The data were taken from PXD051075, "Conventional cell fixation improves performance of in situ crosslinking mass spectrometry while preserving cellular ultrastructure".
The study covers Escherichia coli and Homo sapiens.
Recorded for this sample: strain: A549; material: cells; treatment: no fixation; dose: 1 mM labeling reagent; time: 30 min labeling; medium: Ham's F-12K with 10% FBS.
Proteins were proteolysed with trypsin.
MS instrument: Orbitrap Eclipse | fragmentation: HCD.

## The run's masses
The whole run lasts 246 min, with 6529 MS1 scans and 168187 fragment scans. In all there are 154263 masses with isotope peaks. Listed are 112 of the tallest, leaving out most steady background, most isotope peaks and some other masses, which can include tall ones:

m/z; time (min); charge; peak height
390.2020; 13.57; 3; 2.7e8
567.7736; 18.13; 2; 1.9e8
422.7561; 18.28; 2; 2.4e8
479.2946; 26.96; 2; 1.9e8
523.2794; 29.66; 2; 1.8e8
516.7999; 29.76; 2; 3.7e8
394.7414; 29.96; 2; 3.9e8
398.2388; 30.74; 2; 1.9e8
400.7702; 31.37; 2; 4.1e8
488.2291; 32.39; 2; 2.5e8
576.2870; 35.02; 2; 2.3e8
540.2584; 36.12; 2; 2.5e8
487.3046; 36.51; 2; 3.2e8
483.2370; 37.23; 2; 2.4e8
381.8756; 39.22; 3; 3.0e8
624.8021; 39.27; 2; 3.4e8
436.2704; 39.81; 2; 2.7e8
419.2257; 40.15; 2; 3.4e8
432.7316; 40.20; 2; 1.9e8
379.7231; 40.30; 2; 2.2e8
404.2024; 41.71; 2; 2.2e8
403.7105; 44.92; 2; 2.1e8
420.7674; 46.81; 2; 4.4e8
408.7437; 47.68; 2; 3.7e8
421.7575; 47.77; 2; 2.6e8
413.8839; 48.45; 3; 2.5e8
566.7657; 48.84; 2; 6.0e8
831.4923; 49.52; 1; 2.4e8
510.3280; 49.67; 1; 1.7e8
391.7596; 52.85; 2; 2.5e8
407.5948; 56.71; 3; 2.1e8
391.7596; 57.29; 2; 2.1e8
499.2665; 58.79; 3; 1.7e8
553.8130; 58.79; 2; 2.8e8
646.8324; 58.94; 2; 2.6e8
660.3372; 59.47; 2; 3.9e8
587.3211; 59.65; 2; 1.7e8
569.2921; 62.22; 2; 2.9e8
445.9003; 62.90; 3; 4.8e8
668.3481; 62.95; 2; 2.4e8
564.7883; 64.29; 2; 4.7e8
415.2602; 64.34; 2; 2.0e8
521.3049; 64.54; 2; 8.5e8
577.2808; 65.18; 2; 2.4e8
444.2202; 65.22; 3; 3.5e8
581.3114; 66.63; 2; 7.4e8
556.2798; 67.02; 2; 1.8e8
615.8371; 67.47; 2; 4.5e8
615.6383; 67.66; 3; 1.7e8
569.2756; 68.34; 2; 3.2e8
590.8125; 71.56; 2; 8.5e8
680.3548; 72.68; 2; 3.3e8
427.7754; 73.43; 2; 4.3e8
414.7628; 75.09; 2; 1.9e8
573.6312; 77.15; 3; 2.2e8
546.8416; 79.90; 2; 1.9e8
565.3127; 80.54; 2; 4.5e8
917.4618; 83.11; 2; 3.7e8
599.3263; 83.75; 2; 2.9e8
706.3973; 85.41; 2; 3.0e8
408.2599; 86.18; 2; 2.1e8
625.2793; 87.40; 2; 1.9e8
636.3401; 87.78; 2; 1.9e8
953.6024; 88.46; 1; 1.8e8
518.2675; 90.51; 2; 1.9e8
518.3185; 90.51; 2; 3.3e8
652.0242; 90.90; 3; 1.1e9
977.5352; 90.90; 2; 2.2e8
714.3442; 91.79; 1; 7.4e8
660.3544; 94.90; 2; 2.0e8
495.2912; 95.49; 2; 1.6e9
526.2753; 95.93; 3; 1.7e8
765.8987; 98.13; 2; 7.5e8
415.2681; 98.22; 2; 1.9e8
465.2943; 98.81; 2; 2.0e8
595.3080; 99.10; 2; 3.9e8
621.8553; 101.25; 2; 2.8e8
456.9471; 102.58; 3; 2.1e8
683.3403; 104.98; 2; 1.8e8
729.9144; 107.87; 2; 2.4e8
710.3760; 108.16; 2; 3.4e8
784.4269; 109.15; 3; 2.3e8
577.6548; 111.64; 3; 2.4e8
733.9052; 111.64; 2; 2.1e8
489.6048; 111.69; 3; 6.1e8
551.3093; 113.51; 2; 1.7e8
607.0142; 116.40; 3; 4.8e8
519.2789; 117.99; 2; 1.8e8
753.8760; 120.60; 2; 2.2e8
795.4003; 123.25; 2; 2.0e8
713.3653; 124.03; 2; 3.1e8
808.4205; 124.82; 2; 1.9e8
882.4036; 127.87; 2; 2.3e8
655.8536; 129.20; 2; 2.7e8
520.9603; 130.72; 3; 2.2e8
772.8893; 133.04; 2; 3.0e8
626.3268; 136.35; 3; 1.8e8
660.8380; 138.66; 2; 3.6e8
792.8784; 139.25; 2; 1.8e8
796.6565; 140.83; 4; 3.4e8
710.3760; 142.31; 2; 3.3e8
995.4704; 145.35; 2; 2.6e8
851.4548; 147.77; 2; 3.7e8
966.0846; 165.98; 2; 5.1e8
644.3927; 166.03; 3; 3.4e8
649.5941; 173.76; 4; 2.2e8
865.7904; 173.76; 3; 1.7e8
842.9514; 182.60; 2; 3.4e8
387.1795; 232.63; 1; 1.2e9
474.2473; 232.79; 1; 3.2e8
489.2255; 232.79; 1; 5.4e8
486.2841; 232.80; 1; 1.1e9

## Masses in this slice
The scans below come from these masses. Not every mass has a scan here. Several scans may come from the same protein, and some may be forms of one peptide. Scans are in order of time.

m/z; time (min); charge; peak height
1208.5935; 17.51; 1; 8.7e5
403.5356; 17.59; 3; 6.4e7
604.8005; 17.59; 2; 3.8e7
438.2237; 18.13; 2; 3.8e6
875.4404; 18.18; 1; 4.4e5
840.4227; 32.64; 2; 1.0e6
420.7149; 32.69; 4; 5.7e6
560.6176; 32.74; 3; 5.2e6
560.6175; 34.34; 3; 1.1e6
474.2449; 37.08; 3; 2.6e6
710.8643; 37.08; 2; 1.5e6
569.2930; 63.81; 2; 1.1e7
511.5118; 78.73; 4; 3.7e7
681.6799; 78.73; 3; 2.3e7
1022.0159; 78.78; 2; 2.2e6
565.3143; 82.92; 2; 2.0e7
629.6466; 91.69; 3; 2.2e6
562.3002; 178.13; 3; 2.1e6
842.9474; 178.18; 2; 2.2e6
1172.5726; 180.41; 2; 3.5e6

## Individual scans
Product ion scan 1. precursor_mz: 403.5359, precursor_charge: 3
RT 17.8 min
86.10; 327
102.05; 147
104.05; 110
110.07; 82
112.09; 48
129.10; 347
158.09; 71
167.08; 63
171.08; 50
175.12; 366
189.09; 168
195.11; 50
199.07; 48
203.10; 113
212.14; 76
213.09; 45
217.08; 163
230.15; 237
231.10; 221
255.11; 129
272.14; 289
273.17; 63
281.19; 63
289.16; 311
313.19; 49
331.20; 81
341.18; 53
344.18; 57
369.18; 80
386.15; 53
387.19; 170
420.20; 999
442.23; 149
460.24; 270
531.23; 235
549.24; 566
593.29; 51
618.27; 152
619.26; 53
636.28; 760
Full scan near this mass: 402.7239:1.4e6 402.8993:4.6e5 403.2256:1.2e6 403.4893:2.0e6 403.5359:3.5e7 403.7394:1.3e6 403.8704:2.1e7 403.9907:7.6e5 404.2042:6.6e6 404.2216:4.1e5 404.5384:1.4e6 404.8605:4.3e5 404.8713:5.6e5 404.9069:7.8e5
Ions assigned: 175.12 y1 +R, 289.16 y2 +N, 420.20 y3 +M, 549.24 y4 +E, 636.28 y5 +S, 230.15 b2 +TK, 331.20 b3 +T, 460.24 b4 +E, 158.09 y1-NH3, 272.14 y2-NH3, 531.23 y4-H2O, 618.27 y5-H2O, 212.14 b2-H2O, 313.19 b3-H2O, 442.23 b4-H2O, 189.09 int(SE-CO), 199.07 int(SE-H2O), 203.10 int(TE-CO), 213.09 int(TE-H2O), 217.08 int(SE), 231.10 int(TE), 344.18 int(TEI), 86.10 imm. L/I, 102.05 imm. E, 104.05 imm. M, 112.09 imm. R-NH3
Best candidate: TKTEISEMNR, secure, 99%

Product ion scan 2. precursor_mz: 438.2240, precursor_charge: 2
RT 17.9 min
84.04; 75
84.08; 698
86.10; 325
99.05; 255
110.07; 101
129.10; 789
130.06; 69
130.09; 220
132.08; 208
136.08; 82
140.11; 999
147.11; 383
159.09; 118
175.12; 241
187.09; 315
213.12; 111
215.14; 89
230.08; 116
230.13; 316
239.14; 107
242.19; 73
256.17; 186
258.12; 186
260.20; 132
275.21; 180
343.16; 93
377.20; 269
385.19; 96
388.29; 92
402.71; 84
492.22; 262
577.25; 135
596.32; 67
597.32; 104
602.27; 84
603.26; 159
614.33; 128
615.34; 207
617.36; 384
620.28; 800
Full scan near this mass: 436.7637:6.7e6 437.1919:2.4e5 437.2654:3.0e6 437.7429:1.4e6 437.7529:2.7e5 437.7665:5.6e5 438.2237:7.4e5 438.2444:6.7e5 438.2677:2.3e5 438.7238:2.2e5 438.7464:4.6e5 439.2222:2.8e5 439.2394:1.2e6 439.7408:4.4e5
Ions assigned: 175.12 y1 +R, 377.20 y3 +MA, 492.22 y4 +D, 620.28 y5 +Q, 402.71 y6²⁺ +K[Propionyl], 256.17 b2 +AK[Propionyl], 602.27 y5-H2O, 603.26 y5-NH3, 239.14 b2-NH3, 84.04 imm. Q-NH3
Best candidate: AK[Propionyl]QDMAR, probable, 90%

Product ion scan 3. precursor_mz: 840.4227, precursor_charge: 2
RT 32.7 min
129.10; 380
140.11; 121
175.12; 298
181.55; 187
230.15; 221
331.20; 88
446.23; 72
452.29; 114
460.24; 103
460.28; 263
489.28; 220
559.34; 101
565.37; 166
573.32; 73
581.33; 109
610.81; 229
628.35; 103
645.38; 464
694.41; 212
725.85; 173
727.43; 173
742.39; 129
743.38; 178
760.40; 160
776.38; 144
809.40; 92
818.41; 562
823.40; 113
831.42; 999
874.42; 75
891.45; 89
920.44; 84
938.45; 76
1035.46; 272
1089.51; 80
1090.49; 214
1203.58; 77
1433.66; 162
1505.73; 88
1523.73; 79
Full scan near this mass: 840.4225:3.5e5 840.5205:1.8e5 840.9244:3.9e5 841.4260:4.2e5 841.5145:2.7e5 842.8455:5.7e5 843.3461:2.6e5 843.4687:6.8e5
Compared with scan 1, the neutral mass is about 471.24 Da heavier. Recurring here: scan 1's b2, b3, b4 and y1. Shifted by that mass: scan 1's y2 to 760.40 (y6 here), y3 to 891.45 (y7 here).
Ions assigned: 175.12 y1 +R, 489.28 y4 +NIS, 645.38 y5 +R, 760.40 y6 +N[Deamidated], 891.45 y7 +M, 446.23 y7²⁺, 610.81 y10²⁺ +ISE, 725.85 y12²⁺ +TE, 230.15 b2 +TK, 331.20 b3 +T, 460.24 b4 +E, 573.32 b5 +I, 920.44 b8 +SEM, 1035.46 b9 +N[Deamidated], 1505.73 b13, 628.35 y5-NH3, 742.39 y6-H2O, 743.38 y6-NH3, 874.42 y7-NH3, 1089.51 y9-H2O, 1090.49 y9-NH3, 1203.58 y10-NH3, 1433.66 y12-NH3, 831.42 precursor-H2O²⁺
Best candidate: TKTEISEMN[Deamidated]RNISR, secure, 98%

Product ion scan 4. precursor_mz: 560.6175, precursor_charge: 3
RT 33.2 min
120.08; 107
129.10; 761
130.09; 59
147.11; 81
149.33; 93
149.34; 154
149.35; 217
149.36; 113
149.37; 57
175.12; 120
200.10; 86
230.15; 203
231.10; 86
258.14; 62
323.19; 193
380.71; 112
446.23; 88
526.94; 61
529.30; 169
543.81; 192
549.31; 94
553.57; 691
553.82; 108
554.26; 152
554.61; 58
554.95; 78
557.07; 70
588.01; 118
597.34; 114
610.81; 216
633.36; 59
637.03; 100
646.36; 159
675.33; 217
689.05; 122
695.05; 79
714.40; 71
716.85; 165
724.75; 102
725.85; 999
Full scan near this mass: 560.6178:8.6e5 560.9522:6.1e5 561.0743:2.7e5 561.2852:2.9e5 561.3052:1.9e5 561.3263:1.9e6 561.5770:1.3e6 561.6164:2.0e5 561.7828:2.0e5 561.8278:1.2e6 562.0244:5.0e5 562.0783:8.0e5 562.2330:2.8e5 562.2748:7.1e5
The same neutral mass as scan 3, at another charge and at about the same time. Shared peaks include that scan's b2, y1, y7²⁺, y10²⁺ and y12²⁺.
Ions assigned: 175.12 y1 +R, 323.19 y5²⁺, 380.71 y6²⁺ +N[Deamidated], 446.23 y7²⁺ +M, 554.26 y9²⁺ +SE, 610.81 y10²⁺ +I, 675.33 y11²⁺ +E, 725.85 y12²⁺ +T, 526.94 y13³⁺ +K, 230.15 b2 +TK, 716.85 y12-H2O²⁺, 554.61 precursor-H2O³⁺, 554.95 precursor-H2O³⁺ M+1
Best candidate: TKTEISEMN[Deamidated]RNISR, favoured, 75%; alternatively TKTEISEMNRN[Deamidated]ISR, outside chance, 20%
The peaks do not settle the modification site.

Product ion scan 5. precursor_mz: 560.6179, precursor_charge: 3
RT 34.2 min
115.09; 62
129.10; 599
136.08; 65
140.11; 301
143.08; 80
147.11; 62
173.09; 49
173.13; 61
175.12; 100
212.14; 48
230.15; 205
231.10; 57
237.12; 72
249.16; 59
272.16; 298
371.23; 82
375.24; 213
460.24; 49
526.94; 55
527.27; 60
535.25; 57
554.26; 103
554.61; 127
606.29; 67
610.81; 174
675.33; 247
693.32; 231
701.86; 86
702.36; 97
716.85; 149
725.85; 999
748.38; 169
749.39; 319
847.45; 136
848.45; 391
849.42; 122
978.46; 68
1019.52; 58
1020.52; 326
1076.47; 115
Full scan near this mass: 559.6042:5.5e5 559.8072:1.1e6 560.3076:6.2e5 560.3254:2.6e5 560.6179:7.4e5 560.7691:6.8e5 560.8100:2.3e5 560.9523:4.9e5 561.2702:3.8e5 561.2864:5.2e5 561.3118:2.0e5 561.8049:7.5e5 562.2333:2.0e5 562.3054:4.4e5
The same neutral mass as scan 3, in a different charge state. A modification may sit on another residue here, which would move the fragments between the two sites. Recurring here: scan 3's b2, b4, y1, y10²⁺ and y12²⁺.
Ions assigned: 175.12 y1 +R, 375.24 y3 +IS, 554.26 y9²⁺, 610.81 y10²⁺ +I, 675.33 y11²⁺ +E, 725.85 y12²⁺ +T, 526.94 y13³⁺ +K, 230.15 b2 +TK, 460.24 b4 +TE, 237.12 y4-NH3²⁺, 716.85 y12-H2O²⁺, 212.14 b2-H2O, 554.61 precursor-H2O³⁺, 527.27 y13³⁺ M+1
Best candidate: TKTEISEMNRN[Deamidated]ISR, favoured, 75%; alternatively TKTEISEMN[Deamidated]RNISR, outside chance, 15%
The peaks do not settle the modification site.

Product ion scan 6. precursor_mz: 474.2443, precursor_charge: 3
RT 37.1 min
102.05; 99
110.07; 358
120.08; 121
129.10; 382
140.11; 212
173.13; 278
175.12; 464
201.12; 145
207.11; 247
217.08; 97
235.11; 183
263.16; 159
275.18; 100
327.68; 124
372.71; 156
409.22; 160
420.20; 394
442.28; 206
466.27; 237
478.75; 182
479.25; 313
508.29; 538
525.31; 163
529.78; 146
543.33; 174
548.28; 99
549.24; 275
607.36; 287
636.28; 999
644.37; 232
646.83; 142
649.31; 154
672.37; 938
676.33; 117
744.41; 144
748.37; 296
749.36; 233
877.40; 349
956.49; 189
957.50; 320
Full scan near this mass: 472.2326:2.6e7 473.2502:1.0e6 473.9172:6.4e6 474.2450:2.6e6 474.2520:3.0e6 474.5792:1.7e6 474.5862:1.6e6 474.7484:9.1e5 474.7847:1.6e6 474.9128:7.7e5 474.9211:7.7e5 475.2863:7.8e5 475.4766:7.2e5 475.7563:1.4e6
Compared with scan 1, the neutral mass is about 212.13 Da heavier. The peaks in common include that scan's y1, y3, y4 and y5. Shifted by that mass: that scan's b2 to 442.28 (b3 here), b3 to 543.33 (b4 here), b4 to 672.37 (b5 here).
Ions assigned: 175.12 y1 +R, 420.20 y3 +MN, 549.24 y4 +E, 636.28 y5 +S, 749.36 y6 +I, 442.28 b3 +RTK[Propionyl], 543.33 b4 +T, 672.37 b5 +E, 525.31 b4-H2O, 263.16 b4-H2O²⁺, 327.68 b5-H2O²⁺, 644.37 a5, 102.05 imm. E
Best candidate: RTK[Propionyl]TEISEMNR, probable, 90%

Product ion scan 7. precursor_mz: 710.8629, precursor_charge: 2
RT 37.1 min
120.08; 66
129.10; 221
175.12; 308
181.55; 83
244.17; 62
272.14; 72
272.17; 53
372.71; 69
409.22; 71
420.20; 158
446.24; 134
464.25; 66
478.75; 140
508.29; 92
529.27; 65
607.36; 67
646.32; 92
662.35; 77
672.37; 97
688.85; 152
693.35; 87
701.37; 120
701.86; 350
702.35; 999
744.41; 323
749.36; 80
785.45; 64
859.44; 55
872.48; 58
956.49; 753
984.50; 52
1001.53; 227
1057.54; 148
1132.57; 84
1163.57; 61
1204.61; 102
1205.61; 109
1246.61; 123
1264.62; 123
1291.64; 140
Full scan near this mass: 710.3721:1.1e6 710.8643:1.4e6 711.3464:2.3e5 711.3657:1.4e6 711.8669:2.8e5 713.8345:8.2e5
Same neutral mass as scan 6, in a different charge state and at about the same time. Recurring here: scan 6's b5, y1, y3 and y6.
Ions assigned: 175.12 y1 +R, 420.20 y3 +MN, 749.36 y6 +ISE, 1163.57 y9 +K[Propionyl]TE, 1264.62 y10 +T, 672.37 b5, 785.45 b6 +I, 872.48 b7 +S, 1001.53 b8 +E, 1132.57 b9 +M, 1246.61 b10 +N, 272.14 y2-NH3, 984.50 b8-NH3, 701.86 precursor-H2O²⁺, 702.35 precursor-NH3²⁺
Best candidate: RTK[Propionyl]TEISEMNR, probable, 90%

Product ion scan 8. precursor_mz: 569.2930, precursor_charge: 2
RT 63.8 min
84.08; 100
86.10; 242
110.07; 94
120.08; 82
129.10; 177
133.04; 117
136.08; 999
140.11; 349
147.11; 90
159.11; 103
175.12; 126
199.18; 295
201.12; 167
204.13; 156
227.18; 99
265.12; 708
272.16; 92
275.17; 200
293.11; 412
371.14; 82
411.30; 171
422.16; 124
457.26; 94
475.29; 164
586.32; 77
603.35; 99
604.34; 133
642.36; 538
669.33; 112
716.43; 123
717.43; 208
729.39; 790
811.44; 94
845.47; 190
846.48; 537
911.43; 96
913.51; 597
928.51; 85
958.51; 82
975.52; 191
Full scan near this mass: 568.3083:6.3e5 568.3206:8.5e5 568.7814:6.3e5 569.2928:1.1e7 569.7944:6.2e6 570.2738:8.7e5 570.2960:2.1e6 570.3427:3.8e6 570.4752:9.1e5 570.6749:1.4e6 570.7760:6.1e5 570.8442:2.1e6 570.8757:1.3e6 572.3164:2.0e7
Ions assigned: 147.11 y1 +K, 204.13 y2 +G, 275.17 y3 +A, 475.29 y5 +SL, 603.35 y6 +Q, 716.43 y7 +L, 845.47 y8 +E, 293.11 b2 +YE, 422.16 b3 +E, 129.10 y1-H2O, 586.32 y6-NH3, 265.12 a2, 272.16 int(SLA), 84.08 imm. K-NH3, 86.10 imm. L/I, 136.08 imm. Y
Best candidate: YEELQSLAGK, probable, 85%; alternatively YEELQVTAGK, outside chance, 15%
Different peptides fit this precursor.

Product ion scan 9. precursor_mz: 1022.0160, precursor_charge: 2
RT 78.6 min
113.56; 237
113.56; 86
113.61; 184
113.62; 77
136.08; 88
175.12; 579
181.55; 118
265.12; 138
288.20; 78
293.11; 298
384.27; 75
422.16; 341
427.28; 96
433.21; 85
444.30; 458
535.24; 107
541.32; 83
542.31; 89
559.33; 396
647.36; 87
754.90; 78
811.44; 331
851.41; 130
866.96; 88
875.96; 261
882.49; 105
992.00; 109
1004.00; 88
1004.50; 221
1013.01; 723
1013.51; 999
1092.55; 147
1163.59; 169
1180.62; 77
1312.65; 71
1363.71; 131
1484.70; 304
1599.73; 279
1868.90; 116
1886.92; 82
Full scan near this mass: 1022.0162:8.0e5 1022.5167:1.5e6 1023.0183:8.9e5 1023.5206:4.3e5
Against scan 8, this peptide measures about 905.45 Da heavier. The peaks in common include that scan's b2 and b3. Shifted by that mass: scan 8's y3 to 1180.62 (y10 here).
Ions assigned: 175.12 y1 +R, 444.30 y3 +LR, 559.33 y4 +D, 1180.62 y10, 647.36 y11²⁺ +L, 754.90 y13²⁺ +QS, 811.44 y14²⁺ +L, 875.96 y15²⁺ +E, 293.11 b2 +YE, 422.16 b3 +E, 535.24 b4 +L, 1312.65 b11, 1484.70 b13 +GD, 1599.73 b14 +D, 1868.90 b16 +LR, 427.28 y3-NH3, 541.32 y4-H2O, 542.31 y4-NH3, 851.41 y7-NH3, 1092.55 y9-NH3, 1163.59 y10-NH3, 1363.71 y12-NH3, 866.96 y15-H2O²⁺, 265.12 a2, 1013.01 precursor-H2O²⁺, 1013.51 precursor-NH3²⁺, 136.08 imm. Y
Best candidate: YEELQSLAGK[Propionyl]HGDDLRR, probable, 90%

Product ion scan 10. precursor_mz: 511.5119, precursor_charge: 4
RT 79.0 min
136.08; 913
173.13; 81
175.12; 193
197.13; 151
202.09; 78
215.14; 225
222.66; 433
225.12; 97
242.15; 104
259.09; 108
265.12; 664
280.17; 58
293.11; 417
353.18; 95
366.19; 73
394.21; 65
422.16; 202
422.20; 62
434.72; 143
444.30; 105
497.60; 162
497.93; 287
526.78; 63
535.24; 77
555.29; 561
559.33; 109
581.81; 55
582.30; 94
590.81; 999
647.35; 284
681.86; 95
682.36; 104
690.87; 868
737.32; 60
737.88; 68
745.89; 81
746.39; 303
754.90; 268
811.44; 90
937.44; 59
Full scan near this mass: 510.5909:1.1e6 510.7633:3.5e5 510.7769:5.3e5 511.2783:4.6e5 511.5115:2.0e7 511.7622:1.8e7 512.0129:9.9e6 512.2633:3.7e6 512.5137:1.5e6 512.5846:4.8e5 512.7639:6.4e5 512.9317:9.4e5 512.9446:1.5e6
Same neutral mass as scan 9, at another charge and at about the same time. Shared peaks include scan 9's b3, b4, y1, y3, y4, y11²⁺, y13²⁺ and y14²⁺.
Ions assigned: 175.12 y1 +R, 444.30 y3 +LR, 222.66 y3²⁺, 559.33 y4 +D, 280.17 y4²⁺, 366.19 y6²⁺ +GD, 434.72 y7²⁺ +H, 526.78 y8²⁺ +K[Propionyl], 555.29 y9²⁺ +G, 590.81 y10²⁺ +A, 394.21 y10³⁺, 647.35 y11²⁺ +L, 690.87 y12²⁺ +S, 754.90 y13²⁺ +Q, 811.44 y14²⁺ +L, 293.11 b2 +YE, 422.16 b3 +E, 535.24 b4 +L, 581.81 y10-H2O²⁺, 582.30 y10-NH3²⁺, 681.86 y12-H2O²⁺, 682.36 y12-NH3²⁺, 745.89 y13-H2O²⁺, 746.39 y13-NH3²⁺, 265.12 a2, 242.15 int(LQ), 259.09 int(EE), 136.08 imm. Y
Best candidate: YEELQSLAGK[Propionyl]HGDDLRR, probable, 90%

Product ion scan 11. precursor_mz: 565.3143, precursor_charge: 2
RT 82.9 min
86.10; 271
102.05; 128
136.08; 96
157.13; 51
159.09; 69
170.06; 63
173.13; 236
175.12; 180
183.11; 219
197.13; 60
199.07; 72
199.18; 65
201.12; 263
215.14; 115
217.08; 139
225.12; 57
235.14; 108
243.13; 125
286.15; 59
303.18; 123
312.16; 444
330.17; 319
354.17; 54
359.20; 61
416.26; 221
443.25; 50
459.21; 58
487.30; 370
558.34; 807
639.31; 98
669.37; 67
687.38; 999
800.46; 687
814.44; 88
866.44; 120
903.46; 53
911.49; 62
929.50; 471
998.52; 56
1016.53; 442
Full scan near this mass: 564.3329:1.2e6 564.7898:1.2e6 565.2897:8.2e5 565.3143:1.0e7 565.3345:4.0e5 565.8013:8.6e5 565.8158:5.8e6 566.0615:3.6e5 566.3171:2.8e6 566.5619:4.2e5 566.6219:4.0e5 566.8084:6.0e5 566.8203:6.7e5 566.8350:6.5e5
Ions assigned: 175.12 y1 +R, 303.18 y2 +Q, 416.26 y3 +L, 487.30 y4 +A, 558.34 y5 +A, 687.38 y6 +E, 800.46 y7 +L, 929.50 y8 +E, 1016.53 y9 +S, 201.12 b2 +LS, 330.17 b3 +E, 443.25 b4 +L, 286.15 y2-NH3, 669.37 y6-H2O, 911.49 y8-H2O, 998.52 y9-H2O, 183.11 b2-H2O, 312.16 b3-H2O, 173.13 a2, 199.07 int(SE-H2O), 215.14 int(EL-CO), 217.08 int(SE), 225.12 int(EL-H2O), 243.13 int(EL), 459.21 int(SELE), 86.10 imm. L/I, 102.05 imm. E
Best candidate: LSELEAALQR, secure, 99%

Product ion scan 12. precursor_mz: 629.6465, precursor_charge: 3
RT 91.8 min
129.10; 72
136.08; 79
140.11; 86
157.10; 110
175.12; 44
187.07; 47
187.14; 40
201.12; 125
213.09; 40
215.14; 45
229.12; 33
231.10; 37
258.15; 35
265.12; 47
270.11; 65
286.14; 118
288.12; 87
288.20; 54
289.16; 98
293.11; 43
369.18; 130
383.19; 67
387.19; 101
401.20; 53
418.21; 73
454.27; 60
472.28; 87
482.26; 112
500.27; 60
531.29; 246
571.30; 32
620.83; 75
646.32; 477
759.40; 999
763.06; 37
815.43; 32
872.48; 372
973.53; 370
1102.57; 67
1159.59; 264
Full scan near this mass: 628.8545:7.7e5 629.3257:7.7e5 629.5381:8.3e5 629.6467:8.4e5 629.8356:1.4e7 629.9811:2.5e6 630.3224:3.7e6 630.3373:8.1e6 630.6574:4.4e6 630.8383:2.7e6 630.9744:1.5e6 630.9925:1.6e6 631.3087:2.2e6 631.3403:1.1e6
Ions assigned: -
Best candidate: not identified

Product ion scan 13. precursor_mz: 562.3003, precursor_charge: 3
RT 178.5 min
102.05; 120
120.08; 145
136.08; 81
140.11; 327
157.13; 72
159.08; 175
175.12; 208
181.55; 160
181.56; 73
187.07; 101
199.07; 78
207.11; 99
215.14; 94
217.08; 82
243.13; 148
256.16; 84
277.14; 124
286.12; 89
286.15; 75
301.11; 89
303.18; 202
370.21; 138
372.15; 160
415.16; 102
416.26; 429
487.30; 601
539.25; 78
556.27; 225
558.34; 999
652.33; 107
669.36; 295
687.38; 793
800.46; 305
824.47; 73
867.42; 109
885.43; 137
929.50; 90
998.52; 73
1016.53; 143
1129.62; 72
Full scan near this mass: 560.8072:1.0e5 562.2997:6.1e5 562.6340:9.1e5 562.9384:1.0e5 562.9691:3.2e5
Relative to scan 11, this peptide measures about 555.27 Da heavier. The peaks in common include scan 11's y2, y3, y4, y5, y6, y7, y8 and y9. Moved by the same mass: that scan's b3 to 885.43 (b8 here), b4 to 998.52 (b9 here).
Ions assigned: 175.12 y1 +R, 303.18 y2 +Q, 416.26 y3 +L, 487.30 y4 +A, 558.34 y5 +A, 687.38 y6 +E, 800.46 y7 +L, 929.50 y8 +E, 1016.53 y9 +S, 1129.62 y10 +L, 187.07 b2 +DA, 301.11 b3 +N, 372.15 b4 +A, 556.27 b5 +K[Propionyl], 669.36 b6 +L, 885.43 b8 +SE, 998.52 b9 +L, 286.15 y2-NH3, 539.25 b5-NH3, 652.33 b6-NH3, 867.42 b8-H2O, 159.08 a2, 199.07 int(SE-H2O), 215.14 int(EL-CO), 217.08 int(SE), 243.13 int(EL), 256.16 int(AK[Propionyl]), 370.21 int(NAK[Propionyl]), 102.05 imm. E
Best candidate: DANAK[Propionyl]LSELEAALQR, probable, 90%

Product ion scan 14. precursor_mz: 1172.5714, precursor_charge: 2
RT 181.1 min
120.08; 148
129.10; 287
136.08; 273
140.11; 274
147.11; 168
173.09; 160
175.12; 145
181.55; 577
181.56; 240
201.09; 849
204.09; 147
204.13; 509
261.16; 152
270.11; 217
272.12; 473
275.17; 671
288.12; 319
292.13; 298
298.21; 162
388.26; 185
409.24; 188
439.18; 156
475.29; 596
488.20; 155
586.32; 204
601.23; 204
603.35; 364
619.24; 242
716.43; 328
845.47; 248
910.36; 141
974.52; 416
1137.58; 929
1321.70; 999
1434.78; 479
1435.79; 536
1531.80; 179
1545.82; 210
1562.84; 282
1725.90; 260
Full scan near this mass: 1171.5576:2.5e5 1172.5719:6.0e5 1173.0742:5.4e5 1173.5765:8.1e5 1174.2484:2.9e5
Against scan 8, the neutral mass is about 1206.56 Da heavier. The peaks in common include scan 8's y1, y2, y3, y5, y6, y7 and y8.
Ions assigned: 147.11 y1 +K, 204.13 y2 +G, 275.17 y3 +A, 388.26 y4 +L, 475.29 y5 +S, 603.35 y6 +Q, 716.43 y7 +L, 845.47 y8 +E, 974.52 y9 +E, 1137.58 y10 +Y, 1321.70 y11 +K[Propionyl], 1434.78 y12 +I, 1562.84 y13 +Q, 1725.90 y14 +Y, 201.09 b2 +AE, 272.12 b3 +A, 488.20 b5 +ES, 619.24 b6 +M, 910.36 b8 +YQ, 129.10 y1-H2O, 586.32 y6-NH3, 1545.82 y13-NH3, 601.23 b6-H2O, 173.09 a2, 270.11 int(AES-H2O), 288.12 int(AES), 292.13 int(YQ), 298.21 int(IK[Propionyl]), 136.08 imm. Y, 1435.79 y12 M+1
Best candidate: AEAESMYQIK[Propionyl]YEELQSLAGK, probable, 90%

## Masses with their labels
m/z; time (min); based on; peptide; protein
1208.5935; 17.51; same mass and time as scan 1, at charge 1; TKTEISEMNR; KRT8 (or a close relative)
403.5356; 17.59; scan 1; TKTEISEMNR; KRT8 (or a close relative)
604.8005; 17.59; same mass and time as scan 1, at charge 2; TKTEISEMNR; KRT8 (or a close relative)
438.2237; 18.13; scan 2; AK[Propionyl]QDMAR; KRT8 (or a close relative)
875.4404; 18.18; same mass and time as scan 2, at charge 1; AK[Propionyl]QDMAR; KRT8 (or a close relative)
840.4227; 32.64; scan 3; TKTEISEMN[Deamidated]RNISR; KRT8 (or a close relative)
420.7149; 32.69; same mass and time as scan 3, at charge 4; TKTEISEMN[Deamidated]RNISR; KRT8 (or a close relative)
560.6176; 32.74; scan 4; TKTEISEMN[Deamidated]RNISR (site uncertain); KRT8 (or a close relative)
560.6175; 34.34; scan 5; TKTEISEMNRN[Deamidated]ISR (site uncertain); KRT8 (or a close relative)
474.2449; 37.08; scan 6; RTK[Propionyl]TEISEMNR; KRT8 (or a close relative)
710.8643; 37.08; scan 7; RTK[Propionyl]TEISEMNR; KRT8 (or a close relative)
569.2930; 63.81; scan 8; YEELQSLAGK; KRT8 (or a close relative)
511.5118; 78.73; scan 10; YEELQSLAGK[Propionyl]HGDDLRR; KRT8 (or a close relative)
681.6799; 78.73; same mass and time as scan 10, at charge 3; YEELQSLAGK[Propionyl]HGDDLRR; KRT8 (or a close relative)
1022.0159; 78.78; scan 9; YEELQSLAGK[Propionyl]HGDDLRR; KRT8 (or a close relative)
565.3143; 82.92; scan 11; LSELEAALQR; KRT8 (or a close relative)
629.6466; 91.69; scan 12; unlabelled; -
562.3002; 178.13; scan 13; DANAK[Propionyl]LSELEAALQR; KRT8 (or a close relative)
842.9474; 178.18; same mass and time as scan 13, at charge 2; DANAK[Propionyl]LSELEAALQR; KRT8 (or a close relative)
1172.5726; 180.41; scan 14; AEAESMYQIK[Propionyl]YEELQSLAGK; KRT8 (or a close relative)

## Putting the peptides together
- Scans 1, 2, 3, 4, 5, 6, 7, 8, 9, 10, 11, 13 and 14: 9 peptides of Keratin, type II cytoskeletal 8 (KRT8, P05787). These scans cover residues 276-316 and 348-369 of its 483 residues. 1 of the peptides could also come from a close relative.